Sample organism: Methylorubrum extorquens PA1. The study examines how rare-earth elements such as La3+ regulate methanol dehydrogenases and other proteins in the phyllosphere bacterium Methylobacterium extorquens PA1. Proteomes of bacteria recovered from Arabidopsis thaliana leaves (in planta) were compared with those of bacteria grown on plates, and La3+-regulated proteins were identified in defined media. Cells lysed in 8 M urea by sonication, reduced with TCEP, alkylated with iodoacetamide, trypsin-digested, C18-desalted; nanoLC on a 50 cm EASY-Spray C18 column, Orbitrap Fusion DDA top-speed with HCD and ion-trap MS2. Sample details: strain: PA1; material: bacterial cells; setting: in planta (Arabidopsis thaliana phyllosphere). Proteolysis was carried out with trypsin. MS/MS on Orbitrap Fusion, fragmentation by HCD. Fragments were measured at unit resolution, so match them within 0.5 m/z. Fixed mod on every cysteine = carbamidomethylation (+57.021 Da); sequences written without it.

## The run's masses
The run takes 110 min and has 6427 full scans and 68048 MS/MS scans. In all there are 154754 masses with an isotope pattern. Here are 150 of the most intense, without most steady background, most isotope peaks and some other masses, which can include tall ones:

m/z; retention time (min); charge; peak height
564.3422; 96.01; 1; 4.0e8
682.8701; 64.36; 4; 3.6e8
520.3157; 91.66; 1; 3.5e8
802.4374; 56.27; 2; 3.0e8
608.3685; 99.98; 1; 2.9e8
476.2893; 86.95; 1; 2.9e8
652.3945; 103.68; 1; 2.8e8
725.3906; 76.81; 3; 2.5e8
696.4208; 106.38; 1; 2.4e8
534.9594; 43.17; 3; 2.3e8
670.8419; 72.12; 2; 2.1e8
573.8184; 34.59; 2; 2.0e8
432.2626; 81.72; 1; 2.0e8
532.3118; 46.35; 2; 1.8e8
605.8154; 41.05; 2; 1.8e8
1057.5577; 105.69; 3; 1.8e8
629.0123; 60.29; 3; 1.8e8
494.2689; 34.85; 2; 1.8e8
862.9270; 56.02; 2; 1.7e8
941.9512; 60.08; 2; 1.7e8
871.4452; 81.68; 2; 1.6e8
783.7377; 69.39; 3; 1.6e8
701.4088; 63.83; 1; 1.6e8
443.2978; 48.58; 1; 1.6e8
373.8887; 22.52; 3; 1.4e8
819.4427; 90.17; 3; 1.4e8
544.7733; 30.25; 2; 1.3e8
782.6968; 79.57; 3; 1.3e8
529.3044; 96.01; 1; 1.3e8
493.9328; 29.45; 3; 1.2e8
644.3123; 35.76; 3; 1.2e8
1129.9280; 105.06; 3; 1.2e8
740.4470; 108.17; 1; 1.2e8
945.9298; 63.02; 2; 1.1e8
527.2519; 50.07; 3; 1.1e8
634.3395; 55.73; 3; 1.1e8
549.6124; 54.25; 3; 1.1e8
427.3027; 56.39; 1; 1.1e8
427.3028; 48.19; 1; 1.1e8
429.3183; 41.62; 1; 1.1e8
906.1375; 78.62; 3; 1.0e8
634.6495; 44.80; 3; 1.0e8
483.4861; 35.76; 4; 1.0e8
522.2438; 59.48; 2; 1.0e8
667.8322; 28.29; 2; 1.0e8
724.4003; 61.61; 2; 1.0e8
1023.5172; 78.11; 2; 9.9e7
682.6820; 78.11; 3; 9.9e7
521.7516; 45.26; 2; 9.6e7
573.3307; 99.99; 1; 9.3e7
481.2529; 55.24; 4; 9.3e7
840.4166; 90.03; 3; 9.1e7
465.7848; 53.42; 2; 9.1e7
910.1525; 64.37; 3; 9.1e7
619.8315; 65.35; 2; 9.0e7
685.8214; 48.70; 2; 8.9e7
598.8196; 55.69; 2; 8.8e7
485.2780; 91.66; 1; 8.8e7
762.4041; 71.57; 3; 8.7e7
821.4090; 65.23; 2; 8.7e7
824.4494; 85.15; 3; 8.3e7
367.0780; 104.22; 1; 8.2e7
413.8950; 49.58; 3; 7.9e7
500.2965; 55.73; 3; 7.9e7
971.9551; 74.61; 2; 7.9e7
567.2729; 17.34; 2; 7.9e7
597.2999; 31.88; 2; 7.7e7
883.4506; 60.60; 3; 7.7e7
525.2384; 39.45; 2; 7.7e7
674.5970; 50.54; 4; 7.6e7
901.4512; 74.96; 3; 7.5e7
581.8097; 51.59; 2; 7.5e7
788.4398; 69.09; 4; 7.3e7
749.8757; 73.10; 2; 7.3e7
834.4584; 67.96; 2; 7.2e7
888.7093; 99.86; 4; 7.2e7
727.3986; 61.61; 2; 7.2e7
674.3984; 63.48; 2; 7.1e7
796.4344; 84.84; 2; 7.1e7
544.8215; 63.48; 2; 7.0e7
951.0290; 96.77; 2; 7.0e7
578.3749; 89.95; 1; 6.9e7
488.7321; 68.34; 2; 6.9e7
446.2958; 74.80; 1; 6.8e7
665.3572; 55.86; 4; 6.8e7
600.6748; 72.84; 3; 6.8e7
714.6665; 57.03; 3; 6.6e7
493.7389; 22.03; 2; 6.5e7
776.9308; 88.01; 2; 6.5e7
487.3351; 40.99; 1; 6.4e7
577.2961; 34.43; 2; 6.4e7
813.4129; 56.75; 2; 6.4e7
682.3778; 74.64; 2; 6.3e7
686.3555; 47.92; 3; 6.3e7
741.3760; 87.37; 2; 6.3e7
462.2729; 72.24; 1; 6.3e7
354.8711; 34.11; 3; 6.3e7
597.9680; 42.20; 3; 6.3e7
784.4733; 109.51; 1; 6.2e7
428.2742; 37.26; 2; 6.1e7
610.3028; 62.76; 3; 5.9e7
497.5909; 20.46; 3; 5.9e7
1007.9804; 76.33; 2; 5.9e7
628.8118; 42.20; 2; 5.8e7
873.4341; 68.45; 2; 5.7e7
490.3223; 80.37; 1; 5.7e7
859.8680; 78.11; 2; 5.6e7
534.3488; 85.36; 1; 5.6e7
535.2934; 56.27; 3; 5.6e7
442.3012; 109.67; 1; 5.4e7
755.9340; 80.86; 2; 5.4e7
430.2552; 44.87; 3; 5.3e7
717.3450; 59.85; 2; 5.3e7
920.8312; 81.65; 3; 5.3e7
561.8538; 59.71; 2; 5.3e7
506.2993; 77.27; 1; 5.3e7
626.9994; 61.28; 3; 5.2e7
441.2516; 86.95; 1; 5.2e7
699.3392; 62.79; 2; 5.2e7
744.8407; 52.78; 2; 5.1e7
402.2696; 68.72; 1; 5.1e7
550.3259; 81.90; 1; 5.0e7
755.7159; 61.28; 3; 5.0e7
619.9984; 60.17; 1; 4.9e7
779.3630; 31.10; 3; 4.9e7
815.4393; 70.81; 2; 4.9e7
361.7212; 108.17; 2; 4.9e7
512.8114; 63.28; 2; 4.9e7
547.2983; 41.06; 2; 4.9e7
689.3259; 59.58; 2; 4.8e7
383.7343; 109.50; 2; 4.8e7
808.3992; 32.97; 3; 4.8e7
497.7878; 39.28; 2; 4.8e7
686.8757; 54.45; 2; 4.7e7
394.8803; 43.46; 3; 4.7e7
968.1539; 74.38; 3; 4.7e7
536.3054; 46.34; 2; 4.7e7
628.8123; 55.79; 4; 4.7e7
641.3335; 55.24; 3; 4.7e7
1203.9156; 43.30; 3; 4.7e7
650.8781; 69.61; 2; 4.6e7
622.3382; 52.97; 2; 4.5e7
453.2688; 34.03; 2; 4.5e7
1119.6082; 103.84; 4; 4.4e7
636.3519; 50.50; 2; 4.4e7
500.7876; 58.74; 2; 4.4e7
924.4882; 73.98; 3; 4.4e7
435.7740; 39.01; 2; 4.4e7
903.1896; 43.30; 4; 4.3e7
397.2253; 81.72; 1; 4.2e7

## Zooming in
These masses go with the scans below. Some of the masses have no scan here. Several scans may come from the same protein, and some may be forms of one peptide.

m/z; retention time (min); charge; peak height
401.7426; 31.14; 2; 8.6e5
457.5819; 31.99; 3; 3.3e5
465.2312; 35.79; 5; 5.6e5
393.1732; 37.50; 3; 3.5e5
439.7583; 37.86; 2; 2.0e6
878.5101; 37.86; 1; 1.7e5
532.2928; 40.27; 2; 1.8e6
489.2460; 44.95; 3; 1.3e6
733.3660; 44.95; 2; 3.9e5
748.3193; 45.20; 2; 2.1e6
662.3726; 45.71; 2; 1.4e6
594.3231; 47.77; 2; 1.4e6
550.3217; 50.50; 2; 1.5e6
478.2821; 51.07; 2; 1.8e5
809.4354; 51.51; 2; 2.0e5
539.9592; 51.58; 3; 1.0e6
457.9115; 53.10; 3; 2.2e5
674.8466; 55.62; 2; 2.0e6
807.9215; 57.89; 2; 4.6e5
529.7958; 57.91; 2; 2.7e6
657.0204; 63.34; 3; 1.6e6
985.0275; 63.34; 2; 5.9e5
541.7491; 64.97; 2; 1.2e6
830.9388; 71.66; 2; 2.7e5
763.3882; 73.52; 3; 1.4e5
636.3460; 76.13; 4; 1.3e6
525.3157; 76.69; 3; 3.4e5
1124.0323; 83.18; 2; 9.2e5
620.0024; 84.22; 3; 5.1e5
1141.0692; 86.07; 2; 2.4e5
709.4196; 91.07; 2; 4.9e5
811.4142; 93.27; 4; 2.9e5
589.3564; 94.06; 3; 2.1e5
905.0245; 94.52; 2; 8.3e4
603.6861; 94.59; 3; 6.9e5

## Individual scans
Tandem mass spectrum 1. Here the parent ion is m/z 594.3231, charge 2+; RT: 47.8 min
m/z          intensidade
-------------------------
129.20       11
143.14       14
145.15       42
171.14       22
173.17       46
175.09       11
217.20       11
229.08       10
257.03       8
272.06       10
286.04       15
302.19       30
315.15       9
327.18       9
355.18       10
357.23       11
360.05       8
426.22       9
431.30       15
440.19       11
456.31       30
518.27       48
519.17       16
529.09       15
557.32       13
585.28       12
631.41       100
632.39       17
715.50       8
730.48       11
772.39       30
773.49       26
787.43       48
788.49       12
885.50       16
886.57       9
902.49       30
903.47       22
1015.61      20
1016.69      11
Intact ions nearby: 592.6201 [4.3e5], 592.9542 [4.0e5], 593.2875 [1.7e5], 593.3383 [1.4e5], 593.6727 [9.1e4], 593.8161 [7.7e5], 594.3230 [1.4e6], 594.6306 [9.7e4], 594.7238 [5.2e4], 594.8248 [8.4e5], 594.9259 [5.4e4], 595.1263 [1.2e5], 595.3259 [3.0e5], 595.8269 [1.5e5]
Ions assigned:
y(1) +R: 175.09
y(4) +AGQ: 431.30
y(5) +S: 518.27
y(6) +I: 631.41
y(7) +V: 730.48
y(8) +G: 787.43
y(9) +D: 902.49
y(10) +L: 1015.61
b(2) +TA: 173.17
b(6): 557.32
b(10): 885.50
b(5)-H2O: 440.19
a(2): 145.15
prec-H2O++: 585.28
y(5) iso1: 519.17
y(6) iso1: 632.39
y(8) iso1: 788.49
b(10) iso1: 886.57
y(9) iso1: 903.47
y(10) iso1: 1016.69
Peptide matches:
1. TALDGVISAGQR [firm, 99%]
From: Methyl-accepting chemotaxis protein (KEC54_15885, A0A2N9AQD0, Methylorubrum extorquens)

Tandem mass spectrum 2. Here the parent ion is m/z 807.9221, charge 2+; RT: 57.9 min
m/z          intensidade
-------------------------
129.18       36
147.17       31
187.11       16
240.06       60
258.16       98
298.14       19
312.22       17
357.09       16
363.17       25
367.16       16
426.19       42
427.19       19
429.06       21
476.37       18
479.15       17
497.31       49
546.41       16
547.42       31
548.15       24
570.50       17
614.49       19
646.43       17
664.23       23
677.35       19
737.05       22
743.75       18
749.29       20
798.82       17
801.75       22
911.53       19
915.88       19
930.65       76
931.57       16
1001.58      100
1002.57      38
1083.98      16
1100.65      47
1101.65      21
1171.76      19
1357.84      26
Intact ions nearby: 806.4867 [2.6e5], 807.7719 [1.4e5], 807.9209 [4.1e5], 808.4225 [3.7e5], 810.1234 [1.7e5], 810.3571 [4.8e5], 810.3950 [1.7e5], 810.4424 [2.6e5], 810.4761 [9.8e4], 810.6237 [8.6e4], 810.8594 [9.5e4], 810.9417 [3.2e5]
Ions assigned:
y(1) +K: 147.17
y(3) +SE: 363.17
y(4) +L: 476.37
y(5) +A: 547.42
y(6) +V: 646.43
y(9) +GNI: 930.65
y(10) +A: 1001.58
y(11) +V: 1100.65
y(12) +A: 1171.76
y(14) +GE: 1357.84
y(15)++ +Q: 743.75
b(2) +EQ: 258.16
b(6): 614.49
y(1)-H2O: 129.18
b(2)-H2O: 240.06
b(3)-NH3: 298.14
b(4)-H2O: 426.19
b(5)-H2O: 497.31
prec-H2O++: 798.82
y(9) iso1: 931.57
y(10) iso1: 1002.57
y(11) iso1: 1101.65
Peptide matches:
1. EQGEAVAGNIVALSEK [firm, 99%]
From: Methyl-accepting chemotaxis protein (KEC54_15885, A0A2N9AQD0, Methylorubrum extorquens)

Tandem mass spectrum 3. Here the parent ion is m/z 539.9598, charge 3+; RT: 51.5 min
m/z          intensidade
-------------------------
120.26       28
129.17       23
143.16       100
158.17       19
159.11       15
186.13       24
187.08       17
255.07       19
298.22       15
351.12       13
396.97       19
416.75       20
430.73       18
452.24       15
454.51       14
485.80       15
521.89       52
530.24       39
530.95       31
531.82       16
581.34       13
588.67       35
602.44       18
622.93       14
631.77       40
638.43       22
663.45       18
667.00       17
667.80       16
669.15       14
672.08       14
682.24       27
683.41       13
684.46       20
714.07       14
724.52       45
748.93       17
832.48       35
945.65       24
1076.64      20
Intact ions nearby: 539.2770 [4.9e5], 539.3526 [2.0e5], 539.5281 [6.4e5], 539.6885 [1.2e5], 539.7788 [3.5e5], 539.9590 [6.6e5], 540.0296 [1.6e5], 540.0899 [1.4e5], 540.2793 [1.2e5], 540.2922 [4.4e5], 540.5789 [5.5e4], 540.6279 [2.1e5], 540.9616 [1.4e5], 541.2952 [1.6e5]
Ions assigned:
y(5): 602.44
y(7) +TE: 832.48
y(7)++: 416.75
y(8) +L: 945.65
y(9) +M: 1076.64
y(10)++ +V: 588.67
y(11)++ +S: 631.77
y(13)++ +NA: 724.52
y(1)-NH3: 158.17
y(11)-H2O++: 622.93
a(2): 143.16
Peptide matches:
1. GINASVMLTEEAVKR [firm, 99%]
From: Methyl-accepting chemotaxis protein (KEC54_15885, A0A2N9AQD0, Methylorubrum extorquens)

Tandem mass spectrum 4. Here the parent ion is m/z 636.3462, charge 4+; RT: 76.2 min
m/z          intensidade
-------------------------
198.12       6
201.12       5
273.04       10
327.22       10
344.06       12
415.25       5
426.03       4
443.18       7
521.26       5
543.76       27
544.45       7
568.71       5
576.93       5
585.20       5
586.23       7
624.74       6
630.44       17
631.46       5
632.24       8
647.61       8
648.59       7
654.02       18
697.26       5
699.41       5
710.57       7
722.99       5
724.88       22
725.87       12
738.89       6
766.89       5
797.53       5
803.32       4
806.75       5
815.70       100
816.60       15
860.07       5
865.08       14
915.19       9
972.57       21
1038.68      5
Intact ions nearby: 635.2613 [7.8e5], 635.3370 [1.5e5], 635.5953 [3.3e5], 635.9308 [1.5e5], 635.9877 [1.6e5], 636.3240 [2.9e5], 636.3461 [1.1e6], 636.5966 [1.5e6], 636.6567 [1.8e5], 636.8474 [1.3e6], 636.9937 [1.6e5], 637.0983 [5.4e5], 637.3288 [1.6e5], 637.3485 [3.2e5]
Ions assigned:
y(11)++: 654.02
y(12)++ +L: 710.57
y(13)++ +L: 766.89
y(14)++ +P: 815.70
y(15)++ +V: 865.08
y(19)+++: 724.88
b(3) +QSG: 273.04
b(2)-H2O: 198.12
b(7)-H2O: 697.26
a(4): 344.06
prec-H2O++++: 632.24
Peptide matches:
1. QSGVPMDVVPLLHEPGRPPLTFR [good, 90%]
From: Extracellular solute-binding protein family 3 (Mchl_2147, B7KXC0, Methylorubrum extorquens)

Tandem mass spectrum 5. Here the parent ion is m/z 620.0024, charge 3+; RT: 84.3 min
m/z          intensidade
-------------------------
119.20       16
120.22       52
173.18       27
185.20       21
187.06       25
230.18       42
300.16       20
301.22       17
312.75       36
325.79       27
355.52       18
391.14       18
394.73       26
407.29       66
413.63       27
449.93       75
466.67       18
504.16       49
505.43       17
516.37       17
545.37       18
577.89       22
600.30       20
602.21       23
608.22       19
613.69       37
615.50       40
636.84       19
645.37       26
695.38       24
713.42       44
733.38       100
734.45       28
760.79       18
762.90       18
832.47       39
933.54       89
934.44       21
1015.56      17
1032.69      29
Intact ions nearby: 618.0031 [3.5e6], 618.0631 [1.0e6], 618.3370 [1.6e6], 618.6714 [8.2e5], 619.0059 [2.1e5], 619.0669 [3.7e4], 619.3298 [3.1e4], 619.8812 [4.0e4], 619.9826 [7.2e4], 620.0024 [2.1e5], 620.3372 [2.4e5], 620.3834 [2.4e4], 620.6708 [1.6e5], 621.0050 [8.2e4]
Ions assigned:
y(3) +SER: 391.14
y(4) +I: 504.16
y(6) +ND: 733.38
y(7) +V: 832.47
y(8) +T: 933.54
y(9) +V: 1032.69
b(2) +TQ: 230.18
b(6): 600.30
b(7) +I: 713.42
y(9)-NH3: 1015.56
b(7)-H2O: 695.38
y(8) iso1: 934.44
Peptide matches:
1. TQAIGEIIVTVNDISER [firm, 99%]
From: Methyl-accepting chemotaxis protein (KEC54_15885, A0A2N9AQD0, Methylorubrum extorquens)

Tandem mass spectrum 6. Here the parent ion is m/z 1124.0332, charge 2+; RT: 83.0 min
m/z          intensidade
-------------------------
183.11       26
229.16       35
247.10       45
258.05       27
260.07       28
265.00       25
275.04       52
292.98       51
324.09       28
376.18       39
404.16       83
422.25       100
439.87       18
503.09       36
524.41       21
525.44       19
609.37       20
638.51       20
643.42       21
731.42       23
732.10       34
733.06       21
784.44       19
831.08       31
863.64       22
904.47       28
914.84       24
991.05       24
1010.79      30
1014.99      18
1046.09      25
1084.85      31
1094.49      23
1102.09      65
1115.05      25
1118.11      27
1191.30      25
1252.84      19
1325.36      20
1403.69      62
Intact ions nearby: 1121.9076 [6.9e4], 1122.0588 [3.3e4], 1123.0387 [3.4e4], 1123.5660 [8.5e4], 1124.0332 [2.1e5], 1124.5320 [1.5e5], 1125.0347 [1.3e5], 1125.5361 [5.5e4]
Ions assigned:
y(13): 1403.69
b(2) +EY: 292.98
b(3) +E: 422.25
b(6) +VPL: 731.42
y(17)-H2O++: 904.47
b(2)-H2O: 275.04
b(3)-H2O: 404.16
a(2): 265.00
prec-H2O++: 1115.05
Peptide matches:
1. EYEVPLLAEEDTKPLDAADE [good, 90%]
From: Extracellular solute-binding protein family 3 (Mchl_2147, B7KXC0, Methylorubrum extorquens)

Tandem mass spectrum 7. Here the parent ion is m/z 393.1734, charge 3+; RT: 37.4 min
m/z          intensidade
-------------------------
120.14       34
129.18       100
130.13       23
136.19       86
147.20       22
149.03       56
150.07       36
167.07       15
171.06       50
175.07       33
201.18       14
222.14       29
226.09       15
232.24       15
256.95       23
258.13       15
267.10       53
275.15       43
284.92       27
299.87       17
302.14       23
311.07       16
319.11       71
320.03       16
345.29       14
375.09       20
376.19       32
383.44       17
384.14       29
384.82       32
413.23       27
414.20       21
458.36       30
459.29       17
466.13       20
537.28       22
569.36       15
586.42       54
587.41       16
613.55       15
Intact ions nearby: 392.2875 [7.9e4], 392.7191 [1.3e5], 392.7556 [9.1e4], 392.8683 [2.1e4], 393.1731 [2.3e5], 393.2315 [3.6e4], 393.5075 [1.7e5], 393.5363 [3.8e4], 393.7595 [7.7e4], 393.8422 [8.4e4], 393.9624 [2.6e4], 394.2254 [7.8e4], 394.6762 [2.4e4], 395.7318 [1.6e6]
Ions assigned: -
Peptide matches: no reliable match

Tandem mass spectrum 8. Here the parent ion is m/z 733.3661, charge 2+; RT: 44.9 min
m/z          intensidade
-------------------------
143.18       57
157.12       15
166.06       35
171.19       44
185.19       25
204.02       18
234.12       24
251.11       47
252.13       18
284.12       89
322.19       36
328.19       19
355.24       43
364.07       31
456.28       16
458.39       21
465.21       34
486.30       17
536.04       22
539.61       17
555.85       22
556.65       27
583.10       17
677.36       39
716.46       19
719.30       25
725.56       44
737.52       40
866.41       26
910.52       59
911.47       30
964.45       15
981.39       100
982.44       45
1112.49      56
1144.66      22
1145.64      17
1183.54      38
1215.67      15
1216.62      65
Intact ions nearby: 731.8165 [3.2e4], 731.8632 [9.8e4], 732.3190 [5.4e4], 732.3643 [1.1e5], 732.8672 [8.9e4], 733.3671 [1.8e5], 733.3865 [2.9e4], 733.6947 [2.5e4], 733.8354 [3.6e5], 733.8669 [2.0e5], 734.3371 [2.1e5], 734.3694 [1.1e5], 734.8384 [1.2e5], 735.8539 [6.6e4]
Ions assigned:
y(8): 910.52
y(9) +A: 981.39
y(10) +Y: 1144.66
y(11) +A: 1215.67
b(2) +IH: 251.11
b(3) +A: 322.19
y(1)-H2O: 157.12
y(9)-NH3: 964.45
y(8) iso1: 911.47
y(9) iso1: 982.44
y(10) iso1: 1145.64
Peptide matches:
1. IHAYAPYAFGAER [good, 90%]
From: Extracellular solute-binding protein family 3 (Mchl_2147, B7KXC0, Methylorubrum extorquens)

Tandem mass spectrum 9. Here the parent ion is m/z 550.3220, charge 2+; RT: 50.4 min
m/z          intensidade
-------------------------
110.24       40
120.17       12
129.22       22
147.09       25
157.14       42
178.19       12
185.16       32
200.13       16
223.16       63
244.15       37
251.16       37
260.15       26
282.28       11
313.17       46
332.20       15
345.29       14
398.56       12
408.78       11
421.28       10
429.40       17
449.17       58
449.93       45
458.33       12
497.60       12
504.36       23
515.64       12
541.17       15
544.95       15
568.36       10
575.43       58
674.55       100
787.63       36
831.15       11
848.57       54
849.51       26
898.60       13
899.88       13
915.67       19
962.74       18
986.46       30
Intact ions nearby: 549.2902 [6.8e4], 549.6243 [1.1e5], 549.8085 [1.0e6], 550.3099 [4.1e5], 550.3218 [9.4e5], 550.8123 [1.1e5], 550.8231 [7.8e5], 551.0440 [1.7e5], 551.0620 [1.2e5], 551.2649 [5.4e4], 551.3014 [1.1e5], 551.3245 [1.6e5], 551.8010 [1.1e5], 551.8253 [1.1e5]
Ions assigned:
y(1) +K: 147.09
y(2) +L: 260.15
y(4) +DE: 504.36
y(5) +A: 575.43
y(6) +V: 674.55
y(7) +I: 787.63
y(8) +Q: 915.67
y(8)++: 458.33
y(9) +A: 986.46
b(2) +IA: 185.16
b(3) +Q: 313.17
y(1)-H2O: 129.22
y(8)-NH3: 898.60
a(2): 157.14
Peptide matches:
1. IAQIVADELK [firm, 99%]
From: Extracellular solute-binding protein family 3 (Mchl_2147, B7KXC0, Methylorubrum extorquens)

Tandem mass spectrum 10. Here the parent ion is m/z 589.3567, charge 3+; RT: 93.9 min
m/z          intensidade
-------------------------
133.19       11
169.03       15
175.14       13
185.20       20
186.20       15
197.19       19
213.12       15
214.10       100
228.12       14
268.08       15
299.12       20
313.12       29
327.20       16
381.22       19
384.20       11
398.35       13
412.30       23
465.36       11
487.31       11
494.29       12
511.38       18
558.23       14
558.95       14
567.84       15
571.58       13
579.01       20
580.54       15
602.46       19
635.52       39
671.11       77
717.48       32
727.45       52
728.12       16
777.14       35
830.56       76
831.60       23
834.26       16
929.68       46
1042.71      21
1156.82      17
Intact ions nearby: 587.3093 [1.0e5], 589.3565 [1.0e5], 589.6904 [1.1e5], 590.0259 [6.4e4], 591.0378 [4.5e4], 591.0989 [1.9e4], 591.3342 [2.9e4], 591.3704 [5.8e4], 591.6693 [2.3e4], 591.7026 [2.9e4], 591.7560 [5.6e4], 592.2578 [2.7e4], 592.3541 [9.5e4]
Ions assigned:
y(1) +R: 175.14
y(4) +LAK: 487.31
y(5) +D: 602.46
y(6) +D: 717.48
y(7) +L: 830.56
y(8) +V: 929.68
y(8)++: 465.36
y(9) +L: 1042.71
y(10) +N: 1156.82
y(10)++: 579.01
y(11)++ +L: 635.52
y(12)++ +A: 671.11
y(13)++ +L: 727.45
y(14)++ +V: 777.14
y(15)++ +N: 834.26
b(2) +VN: 214.10
b(3) +V: 313.12
b(2)-NH3: 197.19
a(4): 398.35
y(7) iso1: 831.60
Peptide matches:
1. VNVLALNLVLDDLAKR [firm, 99%]
From: Potassium-transporting ATPase KdpC subunit (kdpC, A9VZA4, Methylorubrum extorquens)

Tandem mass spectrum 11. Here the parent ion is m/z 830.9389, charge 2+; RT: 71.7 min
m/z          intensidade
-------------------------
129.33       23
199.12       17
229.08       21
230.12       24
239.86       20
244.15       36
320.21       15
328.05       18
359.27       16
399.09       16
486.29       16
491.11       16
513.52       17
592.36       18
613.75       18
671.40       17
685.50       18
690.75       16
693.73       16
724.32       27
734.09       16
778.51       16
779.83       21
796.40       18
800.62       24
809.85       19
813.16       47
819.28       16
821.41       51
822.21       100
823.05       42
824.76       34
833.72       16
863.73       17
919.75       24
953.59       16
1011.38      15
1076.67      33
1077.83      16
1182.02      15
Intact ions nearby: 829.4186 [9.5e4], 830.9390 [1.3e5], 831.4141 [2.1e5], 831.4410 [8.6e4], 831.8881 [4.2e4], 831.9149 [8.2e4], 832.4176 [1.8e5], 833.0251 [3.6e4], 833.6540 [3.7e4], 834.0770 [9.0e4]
Ions assigned: -
Peptide matches: none found

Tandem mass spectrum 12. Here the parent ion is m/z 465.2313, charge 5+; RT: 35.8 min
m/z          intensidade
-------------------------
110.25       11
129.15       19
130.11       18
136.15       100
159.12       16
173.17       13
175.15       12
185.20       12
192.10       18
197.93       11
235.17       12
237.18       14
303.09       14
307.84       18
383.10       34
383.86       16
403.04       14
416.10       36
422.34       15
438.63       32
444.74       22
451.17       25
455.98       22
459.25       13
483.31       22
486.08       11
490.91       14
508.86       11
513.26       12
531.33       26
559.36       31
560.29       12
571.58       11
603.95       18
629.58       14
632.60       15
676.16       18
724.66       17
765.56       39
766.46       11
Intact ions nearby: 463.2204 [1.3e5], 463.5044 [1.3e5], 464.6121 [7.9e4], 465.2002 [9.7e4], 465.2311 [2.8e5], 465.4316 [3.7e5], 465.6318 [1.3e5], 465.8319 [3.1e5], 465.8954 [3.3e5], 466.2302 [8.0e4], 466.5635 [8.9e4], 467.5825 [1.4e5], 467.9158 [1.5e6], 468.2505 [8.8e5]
Ions assigned:
y(1) +R: 175.15
y(3) +GA: 303.09
y(4) +L: 416.10
y(5) +D: 531.33
y(7) +PH: 765.56
y(7)++: 383.10
y(11)++: 603.95
y(11)+++: 403.04
y(12)++ +G: 632.60
y(13)++ +S: 676.16
y(13)+++: 451.17
y(14)++ +P: 724.66
b(7)++: 438.63
y(5)-H2O: 513.26
a(2): 237.18
b(4)-H2O or y(14)+++: 483.31
Imm-Y: 136.15
Imm-W: 159.12
y(7) iso1: 766.46
Peptide matches:
1. YTVHWTSPSGPSKEPHDLGAR [good, 90%]
From: Uncharacterized protein (Mchl_3885, B7KXU5, Methylorubrum extorquens)

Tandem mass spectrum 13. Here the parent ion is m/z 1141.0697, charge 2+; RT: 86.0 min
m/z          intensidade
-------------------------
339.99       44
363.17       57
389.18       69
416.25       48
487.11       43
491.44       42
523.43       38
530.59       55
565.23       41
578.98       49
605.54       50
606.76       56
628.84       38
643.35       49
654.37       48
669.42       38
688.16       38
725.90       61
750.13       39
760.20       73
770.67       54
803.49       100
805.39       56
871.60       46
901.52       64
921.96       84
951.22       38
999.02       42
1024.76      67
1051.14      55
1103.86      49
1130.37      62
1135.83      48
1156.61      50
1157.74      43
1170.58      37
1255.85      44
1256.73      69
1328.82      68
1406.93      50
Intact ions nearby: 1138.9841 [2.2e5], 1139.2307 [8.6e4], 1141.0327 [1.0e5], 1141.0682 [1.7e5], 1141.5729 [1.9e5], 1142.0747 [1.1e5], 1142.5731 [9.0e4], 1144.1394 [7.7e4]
Ions assigned:
b(7): 770.67
b(8) +M: 901.52
b(11) +AAL: 1156.61
b(12) +V: 1255.85
b(11) iso1: 1157.74
Peptide matches:
1. VFRAPAQMAALVQYAQTADTE [tentative, 60%]
2. another sequence or form [tentative, 40%]
From: Uncharacterized protein (Mchl_3885, B7KXU5, Methylorubrum extorquens), if the peptide is right

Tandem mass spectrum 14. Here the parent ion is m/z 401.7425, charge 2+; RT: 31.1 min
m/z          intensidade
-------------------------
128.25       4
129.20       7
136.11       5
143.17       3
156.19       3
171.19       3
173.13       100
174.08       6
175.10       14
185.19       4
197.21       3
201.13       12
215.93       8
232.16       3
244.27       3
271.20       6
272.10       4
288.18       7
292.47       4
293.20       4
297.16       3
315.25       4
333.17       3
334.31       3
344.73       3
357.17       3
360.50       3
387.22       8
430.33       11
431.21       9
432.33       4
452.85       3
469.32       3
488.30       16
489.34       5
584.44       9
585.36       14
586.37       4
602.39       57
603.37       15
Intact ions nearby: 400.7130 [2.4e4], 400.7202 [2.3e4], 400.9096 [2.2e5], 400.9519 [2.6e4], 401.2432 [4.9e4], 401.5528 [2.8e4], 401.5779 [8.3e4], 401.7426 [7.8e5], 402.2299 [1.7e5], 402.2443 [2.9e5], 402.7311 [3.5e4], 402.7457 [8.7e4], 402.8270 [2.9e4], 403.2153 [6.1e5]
Ions assigned:
y(1) +R: 175.10
y(2) +L: 288.18
y(3) +V: 387.22
y(4) +T: 488.30
y(5) +N: 602.39
b(2) +SL: 201.13
b(3) +N: 315.25
y(2)-NH3: 271.20
y(5)-NH3: 585.36
b(3)-H2O: 297.16
a(2): 173.13
y(4) iso1: 489.34
y(5)-NH3 iso1: 586.37
y(5) iso1: 603.37
Peptide matches:
1. SLNTVLR [firm, 99%]
From: Extracellular solute-binding protein family 3 (Mchl_2147, B7KXC0, Methylorubrum extorquens)

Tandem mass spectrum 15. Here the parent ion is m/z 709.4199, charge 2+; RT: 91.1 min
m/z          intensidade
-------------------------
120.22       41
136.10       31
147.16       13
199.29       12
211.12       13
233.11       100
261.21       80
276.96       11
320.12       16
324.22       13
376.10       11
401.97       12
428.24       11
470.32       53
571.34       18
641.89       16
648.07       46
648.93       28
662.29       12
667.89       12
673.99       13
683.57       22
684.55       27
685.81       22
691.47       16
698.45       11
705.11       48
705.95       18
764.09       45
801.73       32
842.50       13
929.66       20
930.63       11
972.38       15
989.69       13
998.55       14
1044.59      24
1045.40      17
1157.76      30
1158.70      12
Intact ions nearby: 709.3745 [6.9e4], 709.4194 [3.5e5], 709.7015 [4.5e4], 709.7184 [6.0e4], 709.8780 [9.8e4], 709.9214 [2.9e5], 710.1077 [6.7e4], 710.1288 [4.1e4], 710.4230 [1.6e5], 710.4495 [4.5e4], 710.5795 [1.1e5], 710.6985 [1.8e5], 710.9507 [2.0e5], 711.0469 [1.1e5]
Ions assigned:
y(1) +K: 147.16
y(4) +PLL: 470.32
y(5) +T: 571.34
y(6) +L: 684.55
y(8) +GT: 842.50
y(9) +S: 929.66
y(10) +D: 1044.59
y(11) +L: 1157.76
b(2) +LF: 261.21
a(2): 233.11
Imm-F: 120.22
y(9) iso1: 930.63
y(10) iso1: 1045.40
Peptide matches:
1. LFLDSGTLTPLLK [firm, 99%]
From: HTH-type transcriptional regulator TtmR (ttmR, P0DX95, Methylorubrum extorquens)

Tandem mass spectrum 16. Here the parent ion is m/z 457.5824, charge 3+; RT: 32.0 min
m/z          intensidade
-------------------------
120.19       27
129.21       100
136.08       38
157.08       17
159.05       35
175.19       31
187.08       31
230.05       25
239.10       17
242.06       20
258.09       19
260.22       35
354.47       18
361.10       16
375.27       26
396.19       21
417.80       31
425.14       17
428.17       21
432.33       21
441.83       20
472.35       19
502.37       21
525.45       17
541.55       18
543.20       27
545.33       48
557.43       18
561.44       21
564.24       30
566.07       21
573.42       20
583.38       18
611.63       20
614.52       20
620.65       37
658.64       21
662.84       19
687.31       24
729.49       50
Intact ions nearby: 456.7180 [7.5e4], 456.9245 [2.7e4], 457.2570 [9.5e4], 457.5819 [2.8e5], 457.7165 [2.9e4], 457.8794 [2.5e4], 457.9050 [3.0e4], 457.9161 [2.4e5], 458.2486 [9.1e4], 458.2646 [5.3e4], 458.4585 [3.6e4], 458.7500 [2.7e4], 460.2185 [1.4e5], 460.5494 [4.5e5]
Ions assigned: -
Peptide matches: no confident match

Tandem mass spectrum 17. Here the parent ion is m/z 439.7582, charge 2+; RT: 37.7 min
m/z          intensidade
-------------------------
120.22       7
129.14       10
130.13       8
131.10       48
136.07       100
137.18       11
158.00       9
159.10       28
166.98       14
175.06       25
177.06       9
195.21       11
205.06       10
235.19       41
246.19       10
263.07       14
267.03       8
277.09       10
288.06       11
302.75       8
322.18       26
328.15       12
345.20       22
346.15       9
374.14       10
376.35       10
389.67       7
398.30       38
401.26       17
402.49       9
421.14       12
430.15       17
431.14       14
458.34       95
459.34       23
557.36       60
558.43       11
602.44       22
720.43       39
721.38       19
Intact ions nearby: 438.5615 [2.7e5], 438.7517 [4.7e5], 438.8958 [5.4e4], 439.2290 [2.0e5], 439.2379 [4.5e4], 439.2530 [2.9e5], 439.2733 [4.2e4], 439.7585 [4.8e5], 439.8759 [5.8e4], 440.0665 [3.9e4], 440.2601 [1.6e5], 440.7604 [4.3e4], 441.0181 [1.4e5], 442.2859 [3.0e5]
Ions assigned:
y(1) +R: 175.06
y(2) +A: 246.19
y(3) +V: 345.20
y(4) +L: 458.34
y(5) +V: 557.36
y(6) +Y: 720.43
b(2) +SA: 159.10
b(3) +Y: 322.18
b(4) +V: 421.14
y(3)-NH3: 328.15
a(2): 131.10
Imm-Y: 136.07
y(4) iso1: 459.34
y(5) iso1: 558.43
y(6) iso1: 721.38
Peptide matches:
1. SAYVLVAR [firm, 99%]
From: Extracellular solute-binding protein family 3 (Mchl_2147, B7KXC0, Methylorubrum extorquens)

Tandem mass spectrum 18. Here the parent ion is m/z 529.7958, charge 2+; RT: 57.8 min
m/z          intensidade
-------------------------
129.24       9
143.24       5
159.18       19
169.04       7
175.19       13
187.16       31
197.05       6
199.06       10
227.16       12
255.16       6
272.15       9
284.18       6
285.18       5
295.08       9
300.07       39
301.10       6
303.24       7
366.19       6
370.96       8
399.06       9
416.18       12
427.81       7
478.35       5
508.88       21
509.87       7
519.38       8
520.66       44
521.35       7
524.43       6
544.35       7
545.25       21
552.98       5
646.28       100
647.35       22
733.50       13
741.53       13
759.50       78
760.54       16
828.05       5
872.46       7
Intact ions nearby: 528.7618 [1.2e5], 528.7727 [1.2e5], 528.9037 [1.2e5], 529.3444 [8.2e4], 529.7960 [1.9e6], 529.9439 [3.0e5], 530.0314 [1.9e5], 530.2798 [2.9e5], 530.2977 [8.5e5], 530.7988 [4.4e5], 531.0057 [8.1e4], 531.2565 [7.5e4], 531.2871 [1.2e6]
Ions assigned:
y(1) +R: 175.19
y(2) +Q: 303.24
y(3) +L: 416.18
y(4) +E: 545.25
y(5) +T: 646.28
y(6) +L: 759.50
y(7) +I: 872.46
b(2) +DA: 187.16
b(3) +I: 300.07
y(7)-H2O++: 427.81
b(2)-H2O: 169.04
a(3): 272.15
prec-H2O++: 520.66
y(5) iso1: 647.35
y(6) iso1: 760.54
Peptide matches:
1. DAILTELQR [firm, 99%]
From: Acyl carrier protein (KEC54_07640, A0AAX3WIS1, Methylorubrum extorquens)

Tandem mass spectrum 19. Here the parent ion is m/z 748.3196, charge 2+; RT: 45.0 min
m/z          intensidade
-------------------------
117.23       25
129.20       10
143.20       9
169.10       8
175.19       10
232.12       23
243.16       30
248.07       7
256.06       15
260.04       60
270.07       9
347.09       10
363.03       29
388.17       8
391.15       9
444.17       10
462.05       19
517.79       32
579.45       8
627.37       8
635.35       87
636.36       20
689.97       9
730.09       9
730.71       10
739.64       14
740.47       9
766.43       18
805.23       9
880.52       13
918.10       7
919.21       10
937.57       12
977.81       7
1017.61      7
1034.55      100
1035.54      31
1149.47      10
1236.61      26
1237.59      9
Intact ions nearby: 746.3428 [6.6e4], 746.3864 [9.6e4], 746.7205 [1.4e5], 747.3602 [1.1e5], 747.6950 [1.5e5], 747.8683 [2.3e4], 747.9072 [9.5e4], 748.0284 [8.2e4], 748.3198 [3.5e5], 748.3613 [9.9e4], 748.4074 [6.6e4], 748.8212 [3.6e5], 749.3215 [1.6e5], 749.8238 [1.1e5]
Ions assigned:
y(1) +R: 175.19
y(3) +SE: 391.15
y(5) +PF: 635.35
y(6) +M: 766.43
y(7) +N: 880.52
y(8) +G: 937.57
y(9) +P: 1034.55
y(9)++: 517.79
y(10) +D: 1149.47
y(11) +S: 1236.61
b(2) +VC: 260.04
b(3) +S: 347.09
b(4) +D: 462.05
y(9)-NH3: 1017.61
y(12)-H2O++: 689.97
b(4)-H2O: 444.17
a(2): 232.12
prec-H2O++: 739.64
y(5) iso1: 636.36
y(9) iso1: 1035.54
y(11) iso1: 1237.59
Peptide matches:
1. VCSDPGNMPFSER [firm, 99%]
From: Extracellular solute-binding protein family 3 (Mchl_2147, B7KXC0, Methylorubrum extorquens)

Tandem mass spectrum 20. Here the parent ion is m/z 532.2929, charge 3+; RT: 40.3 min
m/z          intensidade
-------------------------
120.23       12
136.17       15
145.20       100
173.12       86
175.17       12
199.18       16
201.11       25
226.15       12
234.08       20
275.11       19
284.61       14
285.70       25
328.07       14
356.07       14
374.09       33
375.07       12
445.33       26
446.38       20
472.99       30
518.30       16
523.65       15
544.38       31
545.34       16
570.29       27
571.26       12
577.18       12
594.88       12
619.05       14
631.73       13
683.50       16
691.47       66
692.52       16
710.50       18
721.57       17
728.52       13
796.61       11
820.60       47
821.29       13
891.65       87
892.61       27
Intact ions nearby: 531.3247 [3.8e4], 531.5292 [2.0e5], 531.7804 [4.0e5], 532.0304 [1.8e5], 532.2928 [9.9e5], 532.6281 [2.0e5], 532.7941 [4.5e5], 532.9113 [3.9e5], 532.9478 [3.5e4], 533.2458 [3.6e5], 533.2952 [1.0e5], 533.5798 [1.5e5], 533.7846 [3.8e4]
Ions assigned:
y(1) +R: 175.17
y(2)++ +N: 145.20
y(4) +PS: 472.99
y(7) +GTP: 728.52
b(6): 683.50
b(7) +I: 796.61
b(5)++ or y(5)++: 285.70
y(5) or b(5): 570.29
Peptide matches:
1. DRQIGIIAGTPPSNR [fair, 75%]
2. another sequence or form [speculative, 25%]
From: Extracellular solute-binding protein family 3 (Mchl_2147, B7KXC0, Methylorubrum extorquens), if the peptide is right

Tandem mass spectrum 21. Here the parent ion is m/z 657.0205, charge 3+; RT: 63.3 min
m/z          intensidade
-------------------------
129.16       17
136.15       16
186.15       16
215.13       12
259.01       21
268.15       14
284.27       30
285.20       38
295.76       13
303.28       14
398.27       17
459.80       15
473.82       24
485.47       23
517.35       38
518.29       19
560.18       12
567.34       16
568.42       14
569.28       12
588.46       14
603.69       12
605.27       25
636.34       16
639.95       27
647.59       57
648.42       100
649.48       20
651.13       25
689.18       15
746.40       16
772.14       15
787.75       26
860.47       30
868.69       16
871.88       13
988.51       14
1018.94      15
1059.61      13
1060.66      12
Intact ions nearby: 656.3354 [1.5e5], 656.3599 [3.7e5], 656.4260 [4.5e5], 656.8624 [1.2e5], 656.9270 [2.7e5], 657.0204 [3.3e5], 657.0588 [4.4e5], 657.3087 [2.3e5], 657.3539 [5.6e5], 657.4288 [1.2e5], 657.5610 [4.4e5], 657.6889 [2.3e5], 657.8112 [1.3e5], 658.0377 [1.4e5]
Ions assigned:
y(5): 517.35
y(6) +A: 588.46
y(9) +GNT: 860.47
y(10) +Q: 988.51
y(11) +A: 1059.61
b(2) +NA: 186.15
b(3) +V: 285.20
b(4) +I: 398.27
y(2)-NH3: 215.13
b(3)-NH3: 268.15
prec-H2O+++: 651.13
Peptide matches:
1. NAVIAVLTQAQGNTAPTSGR [firm, 99%]
From: Methyl-accepting chemotaxis protein (KEC54_15885, A0A2N9AQD0, Methylorubrum extorquens)

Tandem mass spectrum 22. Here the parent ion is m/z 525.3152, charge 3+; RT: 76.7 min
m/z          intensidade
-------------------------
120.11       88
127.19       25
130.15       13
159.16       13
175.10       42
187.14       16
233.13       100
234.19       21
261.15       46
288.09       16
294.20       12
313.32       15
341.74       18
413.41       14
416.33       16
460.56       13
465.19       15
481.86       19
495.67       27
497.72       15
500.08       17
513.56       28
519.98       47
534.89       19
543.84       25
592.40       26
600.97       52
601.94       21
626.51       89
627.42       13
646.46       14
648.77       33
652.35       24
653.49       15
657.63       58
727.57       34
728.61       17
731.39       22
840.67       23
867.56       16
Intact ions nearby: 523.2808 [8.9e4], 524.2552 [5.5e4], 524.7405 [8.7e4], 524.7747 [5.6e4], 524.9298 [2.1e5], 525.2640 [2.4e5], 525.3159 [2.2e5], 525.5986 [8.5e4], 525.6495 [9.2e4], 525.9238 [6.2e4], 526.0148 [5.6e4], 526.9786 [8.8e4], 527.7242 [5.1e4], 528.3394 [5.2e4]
Compared with scan 15, this peptide measures about 156.10 Da heavier. Recurring here: that scan's b(2). Moved by the same mass: that scan's y(4) to 626.51 (y(5) here), y(5) to 727.57 (y(6) here), y(6) to 840.67 (y(7) here).
Ions assigned:
y(1) +R: 175.10
y(3) +LK: 416.33
y(5) +PL: 626.51
y(6) +T: 727.57
y(7) +L: 840.67
y(9)++ +GT: 500.08
y(10)++ +S: 543.84
y(11)++ +D: 600.97
y(12)++ +L: 657.63
y(13)++ +F: 731.39
b(2) +LF: 261.15
a(2): 233.13
Imm-F: 120.11
y(5) iso1: 627.42
y(6) iso1: 728.61
Peptide matches:
1. LFLDSGTLTPLLKR [firm, 99%]
From: HTH-type transcriptional regulator TtmR (ttmR, P0DX95, Methylorubrum extorquens)

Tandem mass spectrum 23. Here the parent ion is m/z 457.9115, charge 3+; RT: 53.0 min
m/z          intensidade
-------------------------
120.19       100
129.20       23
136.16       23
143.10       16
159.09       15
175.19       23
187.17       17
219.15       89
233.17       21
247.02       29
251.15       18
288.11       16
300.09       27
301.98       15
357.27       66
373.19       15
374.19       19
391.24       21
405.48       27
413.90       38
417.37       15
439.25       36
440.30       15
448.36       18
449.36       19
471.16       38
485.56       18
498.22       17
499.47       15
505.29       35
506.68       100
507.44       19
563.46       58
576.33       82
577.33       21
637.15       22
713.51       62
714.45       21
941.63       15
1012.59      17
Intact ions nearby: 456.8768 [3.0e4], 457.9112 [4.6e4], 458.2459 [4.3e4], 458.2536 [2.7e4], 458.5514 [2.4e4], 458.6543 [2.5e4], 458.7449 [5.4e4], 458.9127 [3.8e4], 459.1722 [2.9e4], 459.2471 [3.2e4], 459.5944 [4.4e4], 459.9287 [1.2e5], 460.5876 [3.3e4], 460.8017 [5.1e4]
Ions assigned:
y(1) +R: 175.19
y(3) +QA: 374.19
y(4) +M: 505.29
y(5) +A: 576.33
y(6) +H: 713.51
y(6)++: 357.27
y(7)++ +L: 413.90
y(8) +D: 941.63
y(8)++: 471.16
y(9) +A: 1012.59
y(9)++: 506.68
y(10)++ +I: 563.46
y(11)++ +F: 637.15
a(2): 219.15
Imm-F: 120.19
y(5) iso1: 577.33
y(6) iso1: 714.45
Peptide matches:
1. VFIADLHAMQAR [firm, 99%]
From: Carbamoyltransferase (KEC54_18150, A0AAX3WCX8, Methylorubrum extorquens)

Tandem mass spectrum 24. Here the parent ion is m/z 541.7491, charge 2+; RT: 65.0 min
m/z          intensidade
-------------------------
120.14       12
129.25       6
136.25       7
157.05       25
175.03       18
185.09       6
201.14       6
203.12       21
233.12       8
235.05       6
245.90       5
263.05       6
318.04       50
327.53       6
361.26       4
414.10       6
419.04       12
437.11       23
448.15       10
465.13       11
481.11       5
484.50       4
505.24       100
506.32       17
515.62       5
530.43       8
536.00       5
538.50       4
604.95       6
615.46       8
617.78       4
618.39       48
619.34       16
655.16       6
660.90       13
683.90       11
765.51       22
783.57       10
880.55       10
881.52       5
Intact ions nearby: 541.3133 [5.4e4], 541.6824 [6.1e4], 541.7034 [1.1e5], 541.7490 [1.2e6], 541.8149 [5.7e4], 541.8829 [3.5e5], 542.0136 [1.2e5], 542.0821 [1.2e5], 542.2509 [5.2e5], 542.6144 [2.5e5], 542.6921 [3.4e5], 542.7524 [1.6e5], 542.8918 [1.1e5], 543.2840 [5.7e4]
Ions assigned:
y(2) +WR: 361.26
y(3) +S: 448.15
y(4) +G: 505.24
y(5) +L: 618.39
y(6) +F: 765.51
y(7) +D: 880.55
b(2) +SD: 203.12
b(3) +D: 318.04
b(4) +F: 465.13
y(1)-H2O: 157.05
b(2)-H2O: 185.09
a(4): 437.11
y(1) or a(2): 175.03
Imm-F: 120.14
y(4) iso1: 506.32
y(5) iso1: 619.34
y(7) iso1: 881.52
Peptide matches:
1. SDDFLGSWR [firm, 99%]
From: Methyl-accepting chemotaxis protein (KEC54_15885, A0A2N9AQD0, Methylorubrum extorquens)

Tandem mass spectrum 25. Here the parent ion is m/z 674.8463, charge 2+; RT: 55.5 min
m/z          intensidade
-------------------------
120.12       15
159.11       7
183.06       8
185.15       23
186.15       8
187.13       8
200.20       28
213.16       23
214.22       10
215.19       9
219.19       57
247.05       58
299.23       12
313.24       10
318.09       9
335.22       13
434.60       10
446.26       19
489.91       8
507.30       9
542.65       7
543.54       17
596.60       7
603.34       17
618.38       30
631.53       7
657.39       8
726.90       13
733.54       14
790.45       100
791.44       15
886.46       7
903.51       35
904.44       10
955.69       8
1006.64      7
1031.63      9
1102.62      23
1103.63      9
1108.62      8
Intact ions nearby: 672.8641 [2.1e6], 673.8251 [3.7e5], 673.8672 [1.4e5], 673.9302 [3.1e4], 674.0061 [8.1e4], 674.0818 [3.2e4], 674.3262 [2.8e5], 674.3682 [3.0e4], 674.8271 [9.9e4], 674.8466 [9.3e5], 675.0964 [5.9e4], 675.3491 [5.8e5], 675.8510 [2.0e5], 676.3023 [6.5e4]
Ions assigned:
y(6): 618.38
y(7) +D: 733.54
y(8) +G: 790.45
y(9) +I: 903.51
y(10) +Q: 1031.63
y(11) +A: 1102.62
b(2) +FV: 247.05
b(3) +A: 318.09
y(10)-H2O++: 507.30
a(2): 219.19
b(4) or y(4): 446.26
y(8) iso1: 791.44
y(9) iso1: 904.44
y(11) iso1: 1103.63
Peptide matches:
1. FVAQIGDGDLTGR [firm, 99%]
From: Methyl-accepting chemotaxis protein (KEC54_15885, A0A2N9AQD0, Methylorubrum extorquens)

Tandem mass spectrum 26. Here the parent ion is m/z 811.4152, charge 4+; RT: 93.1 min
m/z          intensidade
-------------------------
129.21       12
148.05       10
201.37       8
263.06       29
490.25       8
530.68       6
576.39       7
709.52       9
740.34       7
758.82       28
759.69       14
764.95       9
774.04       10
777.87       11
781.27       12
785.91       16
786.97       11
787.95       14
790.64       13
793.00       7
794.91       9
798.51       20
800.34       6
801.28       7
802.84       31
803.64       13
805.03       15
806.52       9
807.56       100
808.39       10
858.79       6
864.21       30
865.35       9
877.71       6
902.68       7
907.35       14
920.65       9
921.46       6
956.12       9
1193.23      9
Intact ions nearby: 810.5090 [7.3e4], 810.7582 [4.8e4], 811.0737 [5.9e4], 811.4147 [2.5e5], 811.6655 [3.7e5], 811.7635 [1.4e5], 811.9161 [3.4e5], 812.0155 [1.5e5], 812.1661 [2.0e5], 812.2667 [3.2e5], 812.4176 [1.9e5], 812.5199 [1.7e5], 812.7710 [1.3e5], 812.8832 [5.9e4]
Ions assigned:
y(1) +E: 148.05
y(2) +D: 263.06
b(14)++: 807.56
b(15)+++ +L: 576.39
b(16)++ +L: 920.65
b(17)++ +A: 956.12
y(15)-H2O++: 806.52
b(14)-H2O++: 798.51
b(12)++ or b(7)-H2O: 709.52
y(14)++ or b(13)++: 758.82
b(15)++ or y(16)++: 864.21
b(21)++ or y(21)-H2O++: 1193.23
Peptide matches:
1. KADIEAVLREYEVPLLAEEDTKPLDAADE [good, 90%]
From: Extracellular solute-binding protein family 3 (Mchl_2147, B7KXC0, Methylorubrum extorquens)

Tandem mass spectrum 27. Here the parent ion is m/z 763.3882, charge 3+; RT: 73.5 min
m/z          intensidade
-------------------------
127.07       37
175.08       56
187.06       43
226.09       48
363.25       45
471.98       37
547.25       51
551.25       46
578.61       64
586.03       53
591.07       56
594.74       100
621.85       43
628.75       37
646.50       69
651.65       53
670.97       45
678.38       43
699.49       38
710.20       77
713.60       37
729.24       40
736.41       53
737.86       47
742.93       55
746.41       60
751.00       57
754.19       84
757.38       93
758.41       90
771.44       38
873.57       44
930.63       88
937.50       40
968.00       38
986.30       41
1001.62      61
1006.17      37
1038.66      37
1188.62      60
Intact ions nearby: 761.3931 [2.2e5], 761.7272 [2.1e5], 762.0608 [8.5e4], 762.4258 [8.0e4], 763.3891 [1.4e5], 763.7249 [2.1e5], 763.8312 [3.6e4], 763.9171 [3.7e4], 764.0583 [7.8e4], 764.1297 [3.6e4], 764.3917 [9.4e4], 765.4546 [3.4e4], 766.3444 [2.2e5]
Relative to scan 2, this peptide measures about 673.31 Da heavier. The peaks in common include scan 2's y(3), y(5), y(6), y(9) and y(10).
Ions assigned:
y(3) +SEK: 363.25
y(5) +AL: 547.25
y(6) +V: 646.50
y(8) +NI: 873.57
y(9) +G: 930.63
y(10) +A: 1001.62
y(11)++ +V: 551.25
y(17)+++: 591.07
y(18)+++ +I: 628.75
y(19)++ +S: 986.30
b(11): 1188.62
b(11)++: 594.74
a(2): 175.08
Peptide matches:
1. AMDSIREQGEAVAGNIVALSEK [good, 90%]
From: Methyl-accepting chemotaxis protein (KEC54_15885, A0A2N9AQD0, Methylorubrum extorquens)

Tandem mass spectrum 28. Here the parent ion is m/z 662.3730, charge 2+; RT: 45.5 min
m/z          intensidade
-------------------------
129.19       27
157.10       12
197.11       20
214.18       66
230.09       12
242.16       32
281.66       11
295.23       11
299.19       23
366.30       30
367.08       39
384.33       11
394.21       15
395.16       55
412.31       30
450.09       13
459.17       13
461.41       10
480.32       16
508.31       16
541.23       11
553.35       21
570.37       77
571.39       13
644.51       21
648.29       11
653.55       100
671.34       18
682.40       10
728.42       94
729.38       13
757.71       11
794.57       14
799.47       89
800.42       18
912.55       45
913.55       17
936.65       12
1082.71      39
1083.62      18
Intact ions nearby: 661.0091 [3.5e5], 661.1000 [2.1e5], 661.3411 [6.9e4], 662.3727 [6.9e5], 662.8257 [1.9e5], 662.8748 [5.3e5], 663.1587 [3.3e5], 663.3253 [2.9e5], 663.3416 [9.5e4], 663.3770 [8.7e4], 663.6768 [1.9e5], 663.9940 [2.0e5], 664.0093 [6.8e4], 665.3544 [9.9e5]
Ions assigned:
y(5): 570.37
y(6) +T: 671.34
y(7) +G: 728.42
y(8) +A: 799.47
y(9) +I: 912.55
y(11) +GI: 1082.71
b(2) +QI: 242.16
b(3) +G: 299.19
b(4) +I: 412.31
y(1)-H2O: 157.10
y(5)-NH3: 553.35
b(4)-H2O: 394.21
b(5)-NH3: 508.31
a(2): 214.18
a(4): 384.33
prec-H2O++: 653.55
y(5) iso1: 571.39
y(7) iso1: 729.38
y(8) iso1: 800.42
y(9) iso1: 913.55
y(11) iso1: 1083.62
Peptide matches:
1. QIGIIAGTPPSNR [firm, 99%]
From: Extracellular solute-binding protein family 3 (Mchl_2147, B7KXC0, Methylorubrum extorquens)

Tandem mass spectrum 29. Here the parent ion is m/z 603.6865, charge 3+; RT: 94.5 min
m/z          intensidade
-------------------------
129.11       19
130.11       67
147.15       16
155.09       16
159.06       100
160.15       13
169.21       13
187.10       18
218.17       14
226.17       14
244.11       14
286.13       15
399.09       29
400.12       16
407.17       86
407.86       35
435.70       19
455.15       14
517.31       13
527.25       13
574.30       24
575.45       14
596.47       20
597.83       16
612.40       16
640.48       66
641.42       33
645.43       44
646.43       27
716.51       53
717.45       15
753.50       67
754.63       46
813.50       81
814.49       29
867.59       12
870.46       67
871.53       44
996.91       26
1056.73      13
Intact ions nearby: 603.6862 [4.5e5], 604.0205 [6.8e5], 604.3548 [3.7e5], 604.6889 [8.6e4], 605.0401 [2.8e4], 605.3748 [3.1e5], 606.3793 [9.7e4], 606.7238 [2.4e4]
Ions assigned:
y(1) +K: 147.15
y(2) +A: 218.17
y(4) +WL: 517.31
y(5) +G: 574.30
y(6) +A: 645.43
y(7) +A: 716.51
y(8) +P: 813.50
y(8)++: 407.17
y(9) +G: 870.46
y(9)++: 435.70
y(10) +W: 1056.73
b(5): 527.25
b(6) +I: 640.48
b(7) +L: 753.50
y(1)-H2O: 129.11
y(1)-NH3: 130.11
a(6): 612.40
prec-H2O+++: 597.83
Imm-W: 159.06
b(6) iso1: 641.42
y(7) iso1: 717.45
y(8) iso1: 814.49
y(9) iso1: 871.53
Peptide matches:
1. KIDVAILWGPAAGWLAK [firm, 99%]
From: Extracellular solute-binding protein family 3 (Mchl_2147, B7KXC0, Methylorubrum extorquens)

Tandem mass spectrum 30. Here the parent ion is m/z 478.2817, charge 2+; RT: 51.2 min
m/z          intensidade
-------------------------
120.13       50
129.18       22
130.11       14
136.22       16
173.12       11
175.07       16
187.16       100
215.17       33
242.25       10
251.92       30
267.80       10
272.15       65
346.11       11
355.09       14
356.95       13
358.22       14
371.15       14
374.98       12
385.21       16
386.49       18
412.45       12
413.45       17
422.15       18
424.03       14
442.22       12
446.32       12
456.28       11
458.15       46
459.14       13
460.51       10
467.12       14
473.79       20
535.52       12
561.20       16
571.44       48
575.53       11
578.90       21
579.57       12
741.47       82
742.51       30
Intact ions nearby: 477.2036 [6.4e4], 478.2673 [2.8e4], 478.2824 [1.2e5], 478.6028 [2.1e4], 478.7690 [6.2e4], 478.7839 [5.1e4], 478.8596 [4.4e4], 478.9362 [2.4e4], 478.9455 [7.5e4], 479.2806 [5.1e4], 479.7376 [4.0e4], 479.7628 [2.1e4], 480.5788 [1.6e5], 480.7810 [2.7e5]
Ions assigned:
y(1) +R: 175.07
y(4) +GEP: 458.15
y(5) +L: 571.44
y(7) +GL: 741.47
b(2) +TL: 215.17
b(4) +GL: 385.21
a(2): 187.16
y(2) or b(3): 272.15
y(4) iso1: 459.14
y(7) iso1: 742.51
Peptide matches:
1. TLGLLGEPR [firm, 99%]
From: Potassium-transporting ATPase KdpC subunit (kdpC, A9VZA4, Methylorubrum extorquens)

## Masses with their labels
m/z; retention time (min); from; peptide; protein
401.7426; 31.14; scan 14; SLNTVLR; Extracellular solute-binding protein family 3 (B7KXC0)
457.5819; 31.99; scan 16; no label; -
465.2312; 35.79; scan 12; YTVHWTSPSGPSKEPHDLGAR; Uncharacterized protein (B7KXU5)
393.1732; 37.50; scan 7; no label; -
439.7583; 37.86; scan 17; SAYVLVAR; Extracellular solute-binding protein family 3 (B7KXC0)
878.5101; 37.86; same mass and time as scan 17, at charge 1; SAYVLVAR; Extracellular solute-binding protein family 3 (B7KXC0)
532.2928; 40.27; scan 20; DRQIGIIAGTPPSNR (uncertain); Extracellular solute-binding protein family 3 (B7KXC0), if the peptide is right
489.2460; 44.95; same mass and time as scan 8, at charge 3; IHAYAPYAFGAER; Extracellular solute-binding protein family 3 (B7KXC0)
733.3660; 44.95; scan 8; IHAYAPYAFGAER; Extracellular solute-binding protein family 3 (B7KXC0)
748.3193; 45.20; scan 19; VCSDPGNMPFSER; Extracellular solute-binding protein family 3 (B7KXC0)
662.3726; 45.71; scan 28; QIGIIAGTPPSNR; Extracellular solute-binding protein family 3 (B7KXC0)
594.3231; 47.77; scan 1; TALDGVISAGQR; Methyl-accepting chemotaxis protein (A0A2N9AQD0)
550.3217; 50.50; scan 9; IAQIVADELK; Extracellular solute-binding protein family 3 (B7KXC0)
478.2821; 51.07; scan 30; TLGLLGEPR; kdpC
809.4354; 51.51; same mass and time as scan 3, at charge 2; GINASVMLTEEAVKR; Methyl-accepting chemotaxis protein (A0A2N9AQD0)
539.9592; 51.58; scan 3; GINASVMLTEEAVKR; Methyl-accepting chemotaxis protein (A0A2N9AQD0)
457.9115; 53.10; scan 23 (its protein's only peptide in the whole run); VFIADLHAMQAR; Carbamoyltransferase (A0AAX3WCX8) (rests on one peptide)
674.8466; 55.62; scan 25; FVAQIGDGDLTGR; Methyl-accepting chemotaxis protein (A0A2N9AQD0)
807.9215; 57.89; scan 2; EQGEAVAGNIVALSEK; Methyl-accepting chemotaxis protein (A0A2N9AQD0)
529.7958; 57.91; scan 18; DAILTELQR; Acyl carrier protein (A0AAX3WIS1)
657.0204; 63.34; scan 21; NAVIAVLTQAQGNTAPTSGR; Methyl-accepting chemotaxis protein (A0A2N9AQD0)
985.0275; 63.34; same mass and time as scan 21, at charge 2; NAVIAVLTQAQGNTAPTSGR; Methyl-accepting chemotaxis protein (A0A2N9AQD0)
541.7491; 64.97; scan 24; SDDFLGSWR; Methyl-accepting chemotaxis protein (A0A2N9AQD0)
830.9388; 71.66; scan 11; no label; -
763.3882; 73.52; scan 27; AMDSIREQGEAVAGNIVALSEK; Methyl-accepting chemotaxis protein (A0A2N9AQD0)
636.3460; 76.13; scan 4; QSGVPMDVVPLLHEPGRPPLTFR; Extracellular solute-binding protein family 3 (B7KXC0)
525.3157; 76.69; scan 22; LFLDSGTLTPLLKR; ttmR
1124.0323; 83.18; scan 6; EYEVPLLAEEDTKPLDAADE; Extracellular solute-binding protein family 3 (B7KXC0)
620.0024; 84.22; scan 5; TQAIGEIIVTVNDISER; Methyl-accepting chemotaxis protein (A0A2N9AQD0)
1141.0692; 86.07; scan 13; VFRAPAQMAALVQYAQTADTE (uncertain); Uncharacterized protein (B7KXU5), if the peptide is right
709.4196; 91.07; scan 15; LFLDSGTLTPLLK; ttmR
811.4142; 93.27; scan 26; KADIEAVLREYEVPLLAEEDTKPLDAADE; Extracellular solute-binding protein family 3 (B7KXC0)
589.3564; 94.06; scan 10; VNVLALNLVLDDLAKR; kdpC
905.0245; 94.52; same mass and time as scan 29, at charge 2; KIDVAILWGPAAGWLAK; Extracellular solute-binding protein family 3 (B7KXC0)
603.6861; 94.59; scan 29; KIDVAILWGPAAGWLAK; Extracellular solute-binding protein family 3 (B7KXC0)

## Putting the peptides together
- Scans 1, 2, 3, 5, 21, 24, 25 and 27: 8 peptides of Methyl-accepting chemotaxis protein (KEC54_15885, A0A2N9AQD0, Methylorubrum extorquens). These scans cover residues 89-117, 209-220, 265-277, 387-425 and 478-492 of its 582 residues.
- Scans 4, 6, 8, 9, 14, 17, 19, 26, 28 and 29: 10 peptides of Extracellular solute-binding protein family 3 (Mchl_2147, B7KXC0, Methylorubrum extorquens). These scans cover residues 40-52, 61-70, 115-122, 141-153, 164-176, 193-232, 247-253 and 256-284 of its 284 residues. Scan 20 may belong here too.
- Scans 10 and 30: 2 peptides of Potassium-transporting ATPase KdpC subunit (kdpC, A9VZA4, Methylorubrum extorquens). These scans cover residues 177-201 of its 201 residues.
- Scans 15 and 22: 2 peptides of HTH-type transcriptional regulator TtmR (ttmR, P0DX95, Methylorubrum extorquens). These scans cover residues 100-113 of its 195 residues.